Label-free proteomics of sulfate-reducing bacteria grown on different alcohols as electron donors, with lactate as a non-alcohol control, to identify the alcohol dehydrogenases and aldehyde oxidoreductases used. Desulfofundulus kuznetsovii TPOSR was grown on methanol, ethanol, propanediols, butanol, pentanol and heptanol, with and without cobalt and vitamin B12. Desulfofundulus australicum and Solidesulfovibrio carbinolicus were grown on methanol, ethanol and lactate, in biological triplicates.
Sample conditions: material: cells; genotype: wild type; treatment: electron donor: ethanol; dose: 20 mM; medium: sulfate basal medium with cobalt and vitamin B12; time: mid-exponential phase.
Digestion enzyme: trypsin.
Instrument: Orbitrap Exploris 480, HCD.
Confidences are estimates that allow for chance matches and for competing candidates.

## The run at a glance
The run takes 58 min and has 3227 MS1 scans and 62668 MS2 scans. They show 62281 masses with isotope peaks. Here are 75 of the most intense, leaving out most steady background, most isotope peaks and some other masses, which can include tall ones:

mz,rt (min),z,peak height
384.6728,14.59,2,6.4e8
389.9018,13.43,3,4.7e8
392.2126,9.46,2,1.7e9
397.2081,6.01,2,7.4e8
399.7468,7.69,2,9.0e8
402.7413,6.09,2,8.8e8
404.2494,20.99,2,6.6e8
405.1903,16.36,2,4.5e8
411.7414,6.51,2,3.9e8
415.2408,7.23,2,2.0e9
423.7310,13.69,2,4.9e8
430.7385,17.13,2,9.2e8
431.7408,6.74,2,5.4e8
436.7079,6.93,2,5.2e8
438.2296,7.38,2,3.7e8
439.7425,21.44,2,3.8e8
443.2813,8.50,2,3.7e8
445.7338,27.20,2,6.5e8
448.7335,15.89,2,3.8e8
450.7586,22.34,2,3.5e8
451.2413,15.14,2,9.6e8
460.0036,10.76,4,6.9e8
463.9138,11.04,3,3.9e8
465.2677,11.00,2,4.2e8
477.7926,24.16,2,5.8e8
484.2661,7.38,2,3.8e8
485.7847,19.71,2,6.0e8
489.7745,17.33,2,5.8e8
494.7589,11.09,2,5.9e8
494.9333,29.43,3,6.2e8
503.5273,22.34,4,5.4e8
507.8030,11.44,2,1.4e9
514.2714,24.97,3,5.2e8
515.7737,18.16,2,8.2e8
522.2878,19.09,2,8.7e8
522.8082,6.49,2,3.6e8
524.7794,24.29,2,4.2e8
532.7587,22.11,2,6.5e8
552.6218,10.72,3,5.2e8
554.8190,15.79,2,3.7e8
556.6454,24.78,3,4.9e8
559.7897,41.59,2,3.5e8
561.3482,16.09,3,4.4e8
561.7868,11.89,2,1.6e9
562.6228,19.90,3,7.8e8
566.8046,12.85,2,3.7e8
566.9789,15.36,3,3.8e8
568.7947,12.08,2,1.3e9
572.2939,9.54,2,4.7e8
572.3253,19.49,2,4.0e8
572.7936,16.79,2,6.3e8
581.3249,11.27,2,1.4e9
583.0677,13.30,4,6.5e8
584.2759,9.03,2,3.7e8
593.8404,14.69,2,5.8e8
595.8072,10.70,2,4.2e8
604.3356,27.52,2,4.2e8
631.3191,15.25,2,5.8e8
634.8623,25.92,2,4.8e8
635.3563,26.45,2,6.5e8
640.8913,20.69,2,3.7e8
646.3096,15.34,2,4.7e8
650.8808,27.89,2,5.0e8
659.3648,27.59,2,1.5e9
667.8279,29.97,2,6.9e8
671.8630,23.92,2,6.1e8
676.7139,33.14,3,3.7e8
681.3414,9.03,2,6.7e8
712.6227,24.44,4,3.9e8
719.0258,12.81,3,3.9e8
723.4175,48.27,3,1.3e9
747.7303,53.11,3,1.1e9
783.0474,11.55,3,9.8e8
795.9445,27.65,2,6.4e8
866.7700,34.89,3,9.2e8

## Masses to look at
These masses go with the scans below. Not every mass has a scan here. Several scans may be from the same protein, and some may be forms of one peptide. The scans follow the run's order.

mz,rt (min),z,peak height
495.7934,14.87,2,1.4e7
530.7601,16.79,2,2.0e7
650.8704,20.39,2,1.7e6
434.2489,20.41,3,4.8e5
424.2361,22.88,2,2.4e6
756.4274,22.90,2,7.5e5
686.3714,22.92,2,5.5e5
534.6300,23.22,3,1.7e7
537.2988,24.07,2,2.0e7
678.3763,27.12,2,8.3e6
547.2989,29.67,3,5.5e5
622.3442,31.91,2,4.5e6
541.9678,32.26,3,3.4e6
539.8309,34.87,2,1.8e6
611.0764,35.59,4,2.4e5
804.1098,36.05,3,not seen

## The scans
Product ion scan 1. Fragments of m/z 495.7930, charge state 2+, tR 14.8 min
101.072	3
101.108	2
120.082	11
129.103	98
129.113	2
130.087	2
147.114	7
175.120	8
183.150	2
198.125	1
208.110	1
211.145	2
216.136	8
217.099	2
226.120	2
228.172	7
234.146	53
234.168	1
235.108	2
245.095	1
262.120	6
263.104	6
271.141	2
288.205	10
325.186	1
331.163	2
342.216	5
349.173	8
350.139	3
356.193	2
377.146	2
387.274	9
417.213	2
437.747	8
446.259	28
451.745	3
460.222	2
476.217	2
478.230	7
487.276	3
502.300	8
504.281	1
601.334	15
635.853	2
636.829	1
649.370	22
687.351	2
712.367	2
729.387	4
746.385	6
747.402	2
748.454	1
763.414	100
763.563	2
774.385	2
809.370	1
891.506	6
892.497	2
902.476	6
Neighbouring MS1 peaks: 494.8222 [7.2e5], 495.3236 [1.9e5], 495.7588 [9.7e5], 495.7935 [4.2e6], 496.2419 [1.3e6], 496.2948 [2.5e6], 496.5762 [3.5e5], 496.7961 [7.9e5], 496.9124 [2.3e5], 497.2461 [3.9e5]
Possible peptides:
  VKNFDVIR, probability 0.99
From: Dihydroxy-acid dehydratase (ilvD, A0A4P6HF65, Solidesulfovibrio carbinolicus)
Peaks accounted for: {"imm(K)": 101.108, "imm(F)": 120.082, "imm(R)": 129.113, "y1": 175.120, "b2-NH3": 211.145, "b2": 228.172, "internal FD-CO": 235.108, "internal NF": 262.120, "internal FD": 263.104, "y2": 288.205, "y5++": 325.186, "b3": 342.216, "internal NFD": 377.146, "y3": 387.274, "y7-NH3++": 437.747, "y7++": 446.259, "internal NFDV": 476.217, "precursor-NH3++": 487.276, "y4": 502.300, "y5": 649.370, "y6-NH3": 746.385, "y6": 763.414, "y7": 891.506}

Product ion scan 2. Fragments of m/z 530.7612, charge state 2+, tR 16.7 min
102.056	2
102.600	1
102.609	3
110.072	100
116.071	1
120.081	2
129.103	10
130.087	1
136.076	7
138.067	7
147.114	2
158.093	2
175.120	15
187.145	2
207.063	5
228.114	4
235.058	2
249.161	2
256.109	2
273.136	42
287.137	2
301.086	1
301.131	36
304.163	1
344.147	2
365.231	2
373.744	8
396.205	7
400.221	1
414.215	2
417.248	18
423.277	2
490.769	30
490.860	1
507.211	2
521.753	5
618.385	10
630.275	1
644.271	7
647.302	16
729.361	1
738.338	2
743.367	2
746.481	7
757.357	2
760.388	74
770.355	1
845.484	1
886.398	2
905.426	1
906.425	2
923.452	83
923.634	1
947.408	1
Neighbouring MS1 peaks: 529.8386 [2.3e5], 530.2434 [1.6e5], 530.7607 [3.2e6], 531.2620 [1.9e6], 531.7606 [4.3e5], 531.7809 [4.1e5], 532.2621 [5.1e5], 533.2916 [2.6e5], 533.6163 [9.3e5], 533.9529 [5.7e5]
Possible peptides:
  HYLDDLER, probability 0.99
From: Dihydroxy-acid dehydratase (ilvD, A0A4P6HF65, Solidesulfovibrio carbinolicus)
Peaks accounted for: {"imm(E)": 102.056, "imm(H)": 110.072, "imm(Y)": 136.076, "y1-NH3": 158.093, "y1": 175.120, "a2": 273.136, "y2-NH3": 287.137, "b2": 301.131, "y2": 304.163, "internal LDD": 344.147, "b3-H2O": 396.205, "y3-NH3": 400.221, "b3": 414.215, "y3": 417.248, "internal YLDD": 507.211, "precursor-H2O++": 521.753, "y5-NH3": 630.275, "b5": 644.271, "y5": 647.302, "a6": 729.361, "y6-NH3": 743.367, "b6": 757.357, "y6": 760.388, "b7": 886.398, "y7-NH3": 906.425, "y7": 923.452}

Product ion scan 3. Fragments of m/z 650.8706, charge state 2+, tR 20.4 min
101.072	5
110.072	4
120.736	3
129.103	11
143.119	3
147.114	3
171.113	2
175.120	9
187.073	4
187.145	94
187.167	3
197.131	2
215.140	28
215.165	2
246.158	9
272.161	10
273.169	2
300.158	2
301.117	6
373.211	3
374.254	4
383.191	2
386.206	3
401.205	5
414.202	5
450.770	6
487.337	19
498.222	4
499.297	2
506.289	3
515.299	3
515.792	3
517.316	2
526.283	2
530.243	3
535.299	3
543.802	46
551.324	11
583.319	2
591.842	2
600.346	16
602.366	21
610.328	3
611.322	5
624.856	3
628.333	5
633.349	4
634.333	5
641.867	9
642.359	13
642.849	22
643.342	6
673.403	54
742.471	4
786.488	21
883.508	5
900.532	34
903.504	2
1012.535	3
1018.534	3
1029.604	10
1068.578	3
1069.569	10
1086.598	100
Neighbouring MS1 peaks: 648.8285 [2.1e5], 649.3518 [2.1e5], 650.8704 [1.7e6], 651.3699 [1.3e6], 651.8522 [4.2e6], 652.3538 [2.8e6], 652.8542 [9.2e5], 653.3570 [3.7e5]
Possible peptides:
  TLGENLADLKAR, probability 0.99
From: Dihydroxy-acid dehydratase (ilvD, A0A4P6HF65, Solidesulfovibrio carbinolicus)
Peaks accounted for: {"internal LG-CO": 143.119, "internal LG": 171.113, "y1": 175.120, "internal GE": 187.073, "a2": 187.145, "b2-H2O": 197.131, "b2": 215.140, "y2": 246.158, "b3": 272.161, "internal LGE": 300.158, "internal GEN": 301.117, "a4": 373.211, "y3": 374.254, "b4-H2O": 383.191, "b4": 401.205, "internal LGEN": 414.202, "y8++": 450.770, "y4": 487.337, "b5-NH3": 498.222, "y9-H2O++": 506.289, "y10++": 543.802, "y11++": 600.346, "y5": 602.366, "b6-H2O": 610.328, "b6": 628.333, "precursor-H2O++": 641.867, "precursor-NH3++": 642.359, "y6": 673.403, "y7": 786.488, "y8-NH3": 883.508, "y8": 900.532, "y10-H2O": 1068.578, "y10-NH3": 1069.569, "y10": 1086.598}

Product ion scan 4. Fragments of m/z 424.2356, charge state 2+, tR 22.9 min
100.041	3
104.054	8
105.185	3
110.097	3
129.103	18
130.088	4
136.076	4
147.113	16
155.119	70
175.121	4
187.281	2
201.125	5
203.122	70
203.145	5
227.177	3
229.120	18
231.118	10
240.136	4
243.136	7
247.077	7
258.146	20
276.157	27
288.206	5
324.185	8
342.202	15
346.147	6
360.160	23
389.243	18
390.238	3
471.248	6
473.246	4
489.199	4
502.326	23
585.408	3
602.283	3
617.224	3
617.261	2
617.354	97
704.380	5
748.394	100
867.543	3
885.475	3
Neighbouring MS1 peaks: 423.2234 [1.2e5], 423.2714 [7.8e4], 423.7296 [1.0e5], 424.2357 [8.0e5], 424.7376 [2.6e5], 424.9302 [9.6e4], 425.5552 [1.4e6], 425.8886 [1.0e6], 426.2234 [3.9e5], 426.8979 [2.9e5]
Possible peptides:
  VMDLLEK, probability 0.99
From: Dihydroxy-acid dehydratase (ilvD, A0A4P6HF65, Solidesulfovibrio carbinolicus)
Peaks accounted for: {"imm(M)": 104.054, "y1-H2O": 129.103, "y1-NH3": 130.088, "y1": 147.113, "internal DL-CO": 201.125, "a2": 203.122, "internal LL": 227.177, "internal DL": 229.120, "b2": 231.118, "internal LE": 243.136, "internal MD": 247.077, "y2-H2O": 258.146, "y2": 276.157, "internal DLL": 342.202, "b3": 346.147, "internal MDL": 360.160, "y3": 389.243, "internal DLLE": 471.248, "internal MDLL": 473.246, "y4": 502.326, "y5": 617.354, "y6": 748.394}

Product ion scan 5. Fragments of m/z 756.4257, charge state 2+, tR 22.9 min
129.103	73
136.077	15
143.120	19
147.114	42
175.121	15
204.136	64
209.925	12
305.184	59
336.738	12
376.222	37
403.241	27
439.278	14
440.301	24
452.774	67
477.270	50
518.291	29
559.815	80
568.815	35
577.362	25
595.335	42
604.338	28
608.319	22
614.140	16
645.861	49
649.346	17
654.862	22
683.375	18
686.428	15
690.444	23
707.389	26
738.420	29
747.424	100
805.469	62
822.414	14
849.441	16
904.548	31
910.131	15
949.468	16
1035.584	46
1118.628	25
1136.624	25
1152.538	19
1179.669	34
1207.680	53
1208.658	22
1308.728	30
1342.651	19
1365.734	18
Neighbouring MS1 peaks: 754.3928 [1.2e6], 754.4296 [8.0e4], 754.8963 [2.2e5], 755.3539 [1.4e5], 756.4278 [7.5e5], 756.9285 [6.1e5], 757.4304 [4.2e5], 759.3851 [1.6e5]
Possible peptides:
  RGLLHLDVMTATGK, probability 0.99
From: Dihydroxy-acid dehydratase (ilvD, A0A4P6HF65, Solidesulfovibrio carbinolicus)
Peaks accounted for: {"y1-H2O": 129.103, "y1": 147.114, "y2": 204.136, "y3": 305.184, "y4": 376.222, "b7++": 403.241, "b4": 440.301, "b8++": 452.774, "y5": 477.270, "b9++": 518.291, "b10-H2O++": 559.815, "b10++": 568.815, "b5": 577.362, "b11-H2O++": 595.335, "b11++": 604.338, "y6": 608.319, "b12-H2O++": 645.861, "b12++": 654.862, "b13++": 683.375, "b6": 690.444, "y7": 707.389, "precursor-H2O++": 747.424, "b7": 805.469, "y8": 822.414, "b8": 904.548, "b9": 1035.584, "b10-H2O": 1118.628, "b10": 1136.624, "a11": 1179.669, "b11": 1207.680, "b12": 1308.728, "b13": 1365.734}

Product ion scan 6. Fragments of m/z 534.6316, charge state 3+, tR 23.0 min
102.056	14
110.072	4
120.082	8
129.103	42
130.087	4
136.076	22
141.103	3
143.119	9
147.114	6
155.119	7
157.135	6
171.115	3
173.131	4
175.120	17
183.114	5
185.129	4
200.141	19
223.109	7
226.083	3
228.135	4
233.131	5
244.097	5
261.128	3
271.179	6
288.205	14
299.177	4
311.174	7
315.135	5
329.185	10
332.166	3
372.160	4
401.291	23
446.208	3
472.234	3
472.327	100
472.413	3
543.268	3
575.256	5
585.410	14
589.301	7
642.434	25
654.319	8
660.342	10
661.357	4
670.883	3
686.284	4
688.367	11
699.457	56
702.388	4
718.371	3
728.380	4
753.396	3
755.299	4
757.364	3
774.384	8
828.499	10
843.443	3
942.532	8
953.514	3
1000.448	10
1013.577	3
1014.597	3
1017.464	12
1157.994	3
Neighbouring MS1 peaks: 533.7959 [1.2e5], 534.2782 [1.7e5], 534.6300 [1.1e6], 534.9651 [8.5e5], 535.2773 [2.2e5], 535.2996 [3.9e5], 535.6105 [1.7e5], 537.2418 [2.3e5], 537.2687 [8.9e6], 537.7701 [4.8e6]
Possible peptides:
  AKEPYANEGGIAILR, probability 0.99
From: Dihydroxy-acid dehydratase (ilvD, A0A4P6HF65, Solidesulfovibrio carbinolicus)
Peaks accounted for: {"imm(E)": 102.056, "imm(Y)": 136.076, "internal GI-CO": 143.119, "internal IA-CO": 157.135, "internal GI": 171.115, "y1": 175.120, "b2-NH3": 183.114, "internal IA": 185.129, "b2": 200.141, "internal GGI": 228.135, "y2-NH3": 271.179, "y2": 288.205, "b3-H2O": 311.174, "internal ANE": 315.135, "b3": 329.185, "y3": 401.291, "internal PYAN": 446.208, "y4": 472.327, "y5": 585.410, "b5": 589.301, "y6": 642.434, "b6": 660.342, "y7": 699.457, "b7-NH3": 757.364, "b7": 774.384, "y8": 828.499, "y9": 942.532, "b10-NH3": 1000.448, "y10": 1013.577, "b10": 1017.464}

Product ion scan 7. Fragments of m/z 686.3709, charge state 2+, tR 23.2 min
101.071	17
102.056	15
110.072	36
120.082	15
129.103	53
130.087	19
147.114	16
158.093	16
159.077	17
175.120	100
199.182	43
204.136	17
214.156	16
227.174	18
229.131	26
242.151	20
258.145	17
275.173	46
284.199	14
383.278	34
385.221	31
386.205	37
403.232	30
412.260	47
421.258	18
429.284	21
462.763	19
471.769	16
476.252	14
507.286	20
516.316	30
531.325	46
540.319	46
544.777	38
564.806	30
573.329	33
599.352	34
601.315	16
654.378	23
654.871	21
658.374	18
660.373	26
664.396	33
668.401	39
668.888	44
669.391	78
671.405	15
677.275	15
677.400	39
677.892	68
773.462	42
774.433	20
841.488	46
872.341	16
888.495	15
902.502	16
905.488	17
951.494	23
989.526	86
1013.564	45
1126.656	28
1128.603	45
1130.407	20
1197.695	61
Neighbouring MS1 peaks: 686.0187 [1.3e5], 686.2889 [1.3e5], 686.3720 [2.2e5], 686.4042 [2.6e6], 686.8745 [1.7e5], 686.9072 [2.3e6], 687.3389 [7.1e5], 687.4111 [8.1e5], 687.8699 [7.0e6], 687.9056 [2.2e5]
Possible peptides:
  GLLHLDVM(+15.99)TATGK, probability 0.90
From: Dihydroxy-acid dehydratase (ilvD, A0A4P6HF65, Solidesulfovibrio carbinolicus)
Peaks accounted for: {"imm(H)": 110.072, "y1-H2O": 129.103, "y1-NH3": 130.087, "y1": 147.114, "y2": 204.136, "b3": 284.199, "b4": 421.258, "y9++": 476.252, "y10++": 544.777, "y11++": 601.315, "precursor-CH4SO++": 654.378, "y9": 951.494}
Probable co-eluting peptide: LIRSELETALAR [z=2] - y1 175.120, b2 227.174, b3 383.278, y5 531.325, b5 599.352, y6 660.373, y7 773.462, b7 841.488, y8 902.502, y9 989.526, b9 1013.564, b10 1126.656, b11 1197.695

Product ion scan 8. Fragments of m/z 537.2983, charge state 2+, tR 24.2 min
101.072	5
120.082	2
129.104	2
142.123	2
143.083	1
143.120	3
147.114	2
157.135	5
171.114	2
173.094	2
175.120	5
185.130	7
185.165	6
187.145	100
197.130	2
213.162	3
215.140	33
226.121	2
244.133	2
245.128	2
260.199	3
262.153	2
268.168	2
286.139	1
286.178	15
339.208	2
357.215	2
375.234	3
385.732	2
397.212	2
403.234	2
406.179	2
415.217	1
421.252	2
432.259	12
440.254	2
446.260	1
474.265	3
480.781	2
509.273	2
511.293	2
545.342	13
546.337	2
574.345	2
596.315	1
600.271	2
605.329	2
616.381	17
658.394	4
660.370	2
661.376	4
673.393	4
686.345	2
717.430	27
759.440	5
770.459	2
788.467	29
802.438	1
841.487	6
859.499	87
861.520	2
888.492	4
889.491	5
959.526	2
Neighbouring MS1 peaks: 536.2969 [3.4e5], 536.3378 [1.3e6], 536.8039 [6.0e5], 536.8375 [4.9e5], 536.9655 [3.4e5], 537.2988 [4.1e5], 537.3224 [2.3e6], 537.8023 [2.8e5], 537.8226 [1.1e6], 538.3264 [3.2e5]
Relative to scan 3, the neutral mass is about 227.14 Da lighter. Recurring here: that scan's b2. Shifted by that mass: scan 3's y3 to 147.114 (y1 here), y4 to 260.199 (y2 here), y6 to 446.260 (y4 here), y8 to 673.393 (y6 here).
Possible peptides:
  TLGENLADLK, probability 0.99
From: Dihydroxy-acid dehydratase (ilvD, A0A4P6HF65, Solidesulfovibrio carbinolicus)
Peaks accounted for: {"y1-H2O": 129.104, "y1": 147.114, "a2": 187.145, "b2-H2O": 197.130, "b2": 215.140, "y2": 260.199, "y3-H2O": 357.215, "y4": 446.260, "y6": 673.393, "y7": 802.438}

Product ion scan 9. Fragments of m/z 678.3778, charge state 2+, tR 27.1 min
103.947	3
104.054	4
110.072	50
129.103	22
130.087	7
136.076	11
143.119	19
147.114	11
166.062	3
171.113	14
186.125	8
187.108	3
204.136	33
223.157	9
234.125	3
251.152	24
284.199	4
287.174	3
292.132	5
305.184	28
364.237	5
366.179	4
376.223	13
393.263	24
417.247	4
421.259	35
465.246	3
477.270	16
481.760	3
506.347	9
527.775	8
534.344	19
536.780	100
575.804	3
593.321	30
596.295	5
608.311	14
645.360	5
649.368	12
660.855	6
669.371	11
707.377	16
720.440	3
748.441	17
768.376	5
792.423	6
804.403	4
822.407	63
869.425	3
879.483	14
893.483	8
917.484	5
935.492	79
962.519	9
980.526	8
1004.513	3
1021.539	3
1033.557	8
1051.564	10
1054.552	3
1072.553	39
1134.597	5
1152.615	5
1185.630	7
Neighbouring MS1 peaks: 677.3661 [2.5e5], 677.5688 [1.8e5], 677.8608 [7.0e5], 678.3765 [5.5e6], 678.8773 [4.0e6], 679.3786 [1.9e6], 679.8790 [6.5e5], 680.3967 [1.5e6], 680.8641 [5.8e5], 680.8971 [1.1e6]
Compared with scan 7, the neutral mass is about 15.99 Da lighter. Recurring here: that scan's b3, b4, y1 and y2. Moved by the same mass, divided by the ion's charge: scan 7's y9 to 935.492, y10++ to 536.780, y11++ to 593.321.
Possible peptides:
  GLLHLDVMTATGK, probability 0.99
From: Dihydroxy-acid dehydratase (ilvD, A0A4P6HF65, Solidesulfovibrio carbinolicus)
Peaks accounted for: {"imm(M)": 104.054, "imm(H)": 110.072, "y1-H2O": 129.103, "y1-NH3": 130.087, "a2": 143.119, "y1": 147.114, "b2": 171.113, "y2-H2O": 186.125, "y2-NH3": 187.108, "y2": 204.136, "internal LH-CO": 223.157, "internal LH": 251.152, "b3": 284.199, "y3-H2O": 287.174, "y3": 305.184, "internal LLH": 364.237, "internal HLD": 366.179, "y4": 376.223, "a4": 393.263, "b4": 421.259, "internal HLDV": 465.246, "y5": 477.270, "b9-H2O++": 481.760, "a5": 506.347, "y10-H2O++": 527.775, "b5": 534.344, "y10++": 536.780, "y11++": 593.321, "y6": 608.311, "b6": 649.368, "precursor-H2O++": 669.371, "y7": 707.377, "a7": 720.440, "b7": 748.441, "y8-H2O": 804.403, "y8": 822.407, "b8": 879.483, "y9-H2O": 917.484, "y9": 935.492, "b9-H2O": 962.519, "b9": 980.526, "b10-H2O": 1033.557, "b10": 1051.564, "y10": 1072.553, "b11-H2O": 1134.597, "b11": 1152.615, "y11": 1185.630}
Probable co-eluting peptide: AVYQTFLDAQAK [z=2] - y4 417.247, y6 645.360, y8 893.483, y9 1021.539

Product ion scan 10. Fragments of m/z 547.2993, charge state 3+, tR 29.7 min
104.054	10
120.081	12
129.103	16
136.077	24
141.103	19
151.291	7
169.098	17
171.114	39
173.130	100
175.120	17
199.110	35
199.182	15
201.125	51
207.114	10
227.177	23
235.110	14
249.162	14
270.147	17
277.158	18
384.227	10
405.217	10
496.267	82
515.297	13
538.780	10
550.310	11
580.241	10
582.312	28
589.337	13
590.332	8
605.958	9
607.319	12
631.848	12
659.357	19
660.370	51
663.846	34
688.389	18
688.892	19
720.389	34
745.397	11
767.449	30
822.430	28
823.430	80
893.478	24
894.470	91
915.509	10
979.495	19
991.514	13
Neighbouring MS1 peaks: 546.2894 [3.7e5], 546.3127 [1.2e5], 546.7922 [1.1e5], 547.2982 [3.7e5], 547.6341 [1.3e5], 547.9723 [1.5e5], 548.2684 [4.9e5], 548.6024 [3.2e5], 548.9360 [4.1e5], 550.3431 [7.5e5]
Possible peptides:
  SLLYALGLTKEEM(+15.99)R, probability 0.90
From: Dihydroxy-acid dehydratase (ilvD, A0A4P6HF65, Solidesulfovibrio carbinolicus)
Peaks accounted for: {"imm(M)": 104.054, "imm(Y)": 136.077, "a2": 173.130, "y1": 175.120, "b2": 201.125, "internal YALG": 405.217, "y10-CH4SO++": 550.310, "y4": 580.241, "y10++": 582.312, "y11-CH4SO++": 631.848, "y11++": 663.846, "y12-CH4SO++": 688.389, "y12-CH4SO++ M+1": 688.892, "y12++": 720.389, "y8": 979.495}

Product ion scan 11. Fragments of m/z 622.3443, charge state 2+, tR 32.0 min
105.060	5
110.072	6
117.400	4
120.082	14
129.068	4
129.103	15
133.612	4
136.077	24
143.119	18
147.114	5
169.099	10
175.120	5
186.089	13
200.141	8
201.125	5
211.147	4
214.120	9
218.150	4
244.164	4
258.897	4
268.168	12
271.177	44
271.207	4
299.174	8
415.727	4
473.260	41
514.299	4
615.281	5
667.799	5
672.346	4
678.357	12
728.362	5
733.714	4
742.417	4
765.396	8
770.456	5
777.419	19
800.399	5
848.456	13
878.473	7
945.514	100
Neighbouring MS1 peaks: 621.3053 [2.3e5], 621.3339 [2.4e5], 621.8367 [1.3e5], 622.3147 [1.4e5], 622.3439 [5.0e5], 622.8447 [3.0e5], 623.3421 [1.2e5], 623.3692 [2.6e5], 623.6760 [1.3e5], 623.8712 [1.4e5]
Possible peptides:
  AGGIPAVMSELAK, probability 0.99
From: Dihydroxy-acid dehydratase (ilvD, A0A4P6HF65, Solidesulfovibrio carbinolicus)
Peaks accounted for: {"b2": 129.068, "y1-H2O": 129.103, "y1": 147.114, "internal PA": 169.099, "b3": 186.089, "y2-H2O": 200.141, "y2-NH3": 201.125, "internal IP": 211.147, "y2": 218.150, "internal GIP": 268.168, "a4": 271.177, "b4": 299.174, "y8-H2O++": 415.727, "y9++": 473.260, "internal PAVMSE": 615.281, "y6": 678.357, "y7": 777.419, "y8": 848.456, "y9": 945.514}

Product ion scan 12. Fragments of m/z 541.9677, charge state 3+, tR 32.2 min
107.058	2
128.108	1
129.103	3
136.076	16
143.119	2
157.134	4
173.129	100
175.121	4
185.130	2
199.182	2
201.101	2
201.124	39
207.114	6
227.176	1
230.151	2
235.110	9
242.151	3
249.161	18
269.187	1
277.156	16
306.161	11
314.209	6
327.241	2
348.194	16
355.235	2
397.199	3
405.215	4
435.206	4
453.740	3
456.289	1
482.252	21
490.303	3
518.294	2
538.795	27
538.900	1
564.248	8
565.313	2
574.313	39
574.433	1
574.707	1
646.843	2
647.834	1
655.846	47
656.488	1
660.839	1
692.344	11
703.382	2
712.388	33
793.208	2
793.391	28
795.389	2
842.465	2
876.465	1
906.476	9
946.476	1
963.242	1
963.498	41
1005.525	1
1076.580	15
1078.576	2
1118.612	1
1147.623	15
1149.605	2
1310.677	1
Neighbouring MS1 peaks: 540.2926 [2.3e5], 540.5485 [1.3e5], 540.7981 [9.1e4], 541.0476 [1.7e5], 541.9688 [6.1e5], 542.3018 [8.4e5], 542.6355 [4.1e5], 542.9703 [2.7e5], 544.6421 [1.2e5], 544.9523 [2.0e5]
Compared with scan 10, the neutral mass is about 15.99 Da lighter. Shared peaks include that scan's b2 and y1. Moved by the same mass, divided by the ion's charge: that scan's y4 to 564.248, y8 to 963.498, y10++ to 574.313, y11++ to 655.846, y12++ to 712.388.
Possible peptides:
  SLLYALGLTKEEMR, probability 0.99
From: Dihydroxy-acid dehydratase (ilvD, A0A4P6HF65, Solidesulfovibrio carbinolicus)
Peaks accounted for: {"imm(Y)": 136.076, "internal AL-CO": 157.134, "a2": 173.129, "y1": 175.121, "internal AL": 185.130, "internal LL-CO": 199.182, "b2": 201.124, "internal YA-CO": 207.114, "internal LL": 227.176, "internal TK": 230.151, "internal YA": 235.110, "internal ALG": 242.151, "internal LY-CO": 249.161, "internal LY": 277.156, "y2": 306.161, "b3": 314.209, "internal LYA": 348.194, "internal ALGL": 355.235, "y6++": 397.199, "internal YALG": 405.215, "y3": 435.206, "y7++": 453.740, "y8++": 482.252, "y9++": 538.795, "y4": 564.248, "y10-H2O++": 565.313, "y10++": 574.313, "y11-H2O++": 646.843, "y11++": 655.846, "y5": 692.344, "y12-H2O++": 703.382, "y12++": 712.388, "y6": 793.391, "y7": 906.476, "y8-NH3": 946.476, "y8": 963.498, "y9": 1076.580, "y10": 1147.623, "y11": 1310.677}

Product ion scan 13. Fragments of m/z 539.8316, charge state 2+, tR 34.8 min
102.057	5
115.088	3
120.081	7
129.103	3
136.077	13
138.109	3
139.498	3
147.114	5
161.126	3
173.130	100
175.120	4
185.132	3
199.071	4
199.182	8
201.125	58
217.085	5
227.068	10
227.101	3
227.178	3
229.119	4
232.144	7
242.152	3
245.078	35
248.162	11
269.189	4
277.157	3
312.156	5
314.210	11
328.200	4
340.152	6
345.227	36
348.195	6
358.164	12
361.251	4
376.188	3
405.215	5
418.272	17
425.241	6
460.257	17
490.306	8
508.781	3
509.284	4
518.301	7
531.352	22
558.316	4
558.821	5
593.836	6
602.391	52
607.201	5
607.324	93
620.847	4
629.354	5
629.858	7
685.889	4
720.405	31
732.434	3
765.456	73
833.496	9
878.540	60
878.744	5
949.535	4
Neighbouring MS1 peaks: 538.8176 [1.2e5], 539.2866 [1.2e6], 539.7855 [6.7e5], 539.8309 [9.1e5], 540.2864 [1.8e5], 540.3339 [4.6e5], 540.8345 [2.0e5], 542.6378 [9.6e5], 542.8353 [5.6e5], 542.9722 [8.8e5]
Compared with scan 12, the neutral mass is about 545.23 Da lighter. The peaks in common include scan 12's b2 and b3. Moved by the same mass: scan 12's y5 to 147.114 (y1 here), y6 to 248.162 (y2 here), y7 to 361.251 (y3 here), y8 to 418.272 (y4 here), y9 to 531.352 (y5 here).
Possible peptides:
  SLLYALGLTK, probability 0.99
From: Dihydroxy-acid dehydratase (ilvD, A0A4P6HF65, Solidesulfovibrio carbinolicus)
Peaks accounted for: {"y1-H2O": 129.103, "imm(Y)": 136.077, "y1": 147.114, "a2": 173.130, "internal AL": 185.132, "internal LL-CO": 199.182, "b2": 201.125, "internal LL": 227.178, "internal ALG": 242.152, "y2": 248.162, "internal LY": 277.157, "b3": 314.210, "internal LYA": 348.195, "y3": 361.251, "internal YALG": 405.215, "y4": 418.272, "y5": 531.352, "y6": 602.391, "y7": 765.456, "y8": 878.540}
Probable co-eluting peptide: EDLIFDLGR [z=2] - y1 175.120, y2 232.144, b2 245.078, y3 345.227, b3 358.164, y4 460.257, y5 607.324, y6 720.405, y7 833.496

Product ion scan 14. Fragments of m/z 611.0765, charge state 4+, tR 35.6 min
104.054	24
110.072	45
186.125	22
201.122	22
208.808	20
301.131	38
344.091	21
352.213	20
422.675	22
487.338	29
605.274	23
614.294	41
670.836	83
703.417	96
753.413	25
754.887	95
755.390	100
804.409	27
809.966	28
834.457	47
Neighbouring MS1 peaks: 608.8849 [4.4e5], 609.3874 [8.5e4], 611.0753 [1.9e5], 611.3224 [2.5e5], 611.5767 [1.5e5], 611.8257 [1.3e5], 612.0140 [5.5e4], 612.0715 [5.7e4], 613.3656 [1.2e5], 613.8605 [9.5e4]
Possible peptides:
  HYLDDLERAGGIPAVMSELAKR, probability 0.90
From: Dihydroxy-acid dehydratase (ilvD, A0A4P6HF65, Solidesulfovibrio carbinolicus)
Peaks accounted for: {"imm(M)": 104.054, "imm(H)": 110.072, "b2": 301.131, "y6++": 352.213, "y4": 487.338, "b11++": 614.294, "b12++": 670.836, "y6": 703.417, "b14++": 754.887, "b14++ M+1": 755.390, "b15++": 804.409, "y7": 834.457}

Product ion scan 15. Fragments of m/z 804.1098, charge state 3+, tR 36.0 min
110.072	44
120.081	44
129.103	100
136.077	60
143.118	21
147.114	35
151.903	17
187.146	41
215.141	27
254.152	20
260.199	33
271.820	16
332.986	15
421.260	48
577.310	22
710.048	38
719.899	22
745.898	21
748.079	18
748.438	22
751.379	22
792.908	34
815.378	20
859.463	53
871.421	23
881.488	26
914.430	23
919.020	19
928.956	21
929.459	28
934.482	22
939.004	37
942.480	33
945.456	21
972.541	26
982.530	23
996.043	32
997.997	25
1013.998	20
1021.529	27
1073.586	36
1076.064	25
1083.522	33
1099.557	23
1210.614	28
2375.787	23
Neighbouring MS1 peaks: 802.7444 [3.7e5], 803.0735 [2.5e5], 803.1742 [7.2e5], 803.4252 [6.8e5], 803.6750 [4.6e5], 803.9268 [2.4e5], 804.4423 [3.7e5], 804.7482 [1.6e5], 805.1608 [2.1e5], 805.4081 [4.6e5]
Compared with scan 9, the neutral mass is about 1054.57 Da heavier. The peaks in common include that scan's b4, b7 and y1.
Possible peptides:
  GLLHLDVMTATGKTLGENLADLK, probability 0.90
From: Dihydroxy-acid dehydratase (ilvD, A0A4P6HF65, Solidesulfovibrio carbinolicus)
Peaks accounted for: {"imm(H)": 110.072, "y1-H2O": 129.103, "a2": 143.118, "y1": 147.114, "y2": 260.199, "b4": 421.260, "b14++": 719.899, "b7": 748.438, "y8": 859.463, "y17++": 881.488, "y18++": 939.004, "y9": 972.541, "y10": 1073.586, "b21++": 1076.064}

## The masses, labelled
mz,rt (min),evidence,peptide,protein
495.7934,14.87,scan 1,VKNFDVIR,ilvD
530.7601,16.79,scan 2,HYLDDLER,ilvD
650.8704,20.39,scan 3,TLGENLADLKAR,ilvD
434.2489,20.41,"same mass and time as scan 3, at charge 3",TLGENLADLKAR,ilvD
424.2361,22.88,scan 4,VMDLLEK,ilvD
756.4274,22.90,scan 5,RGLLHLDVMTATGK,ilvD
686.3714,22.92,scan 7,GLLHLDVM(+15.99)TATGK,ilvD
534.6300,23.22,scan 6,AKEPYANEGGIAILR,ilvD
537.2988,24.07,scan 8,TLGENLADLK,ilvD
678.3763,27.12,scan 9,GLLHLDVMTATGK,ilvD
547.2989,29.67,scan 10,SLLYALGLTKEEM(+15.99)R,ilvD
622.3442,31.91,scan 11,AGGIPAVMSELAK,ilvD
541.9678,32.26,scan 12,SLLYALGLTKEEMR,ilvD
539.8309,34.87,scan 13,SLLYALGLTK,ilvD
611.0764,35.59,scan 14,HYLDDLERAGGIPAVMSELAKR,ilvD
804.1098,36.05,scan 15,GLLHLDVMTATGKTLGENLADLK,ilvD

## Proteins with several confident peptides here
- Scans 1, 2, 3, 4, 5, 6, 7, 8, 9, 10, 11, 12, 13, 14 and 15: 13 peptides of Dihydroxy-acid dehydratase (ilvD, A0A4P6HF65, Solidesulfovibrio carbinolicus). These scans cover residues 17-30, 235-241 and 309-378 of its 558 residues.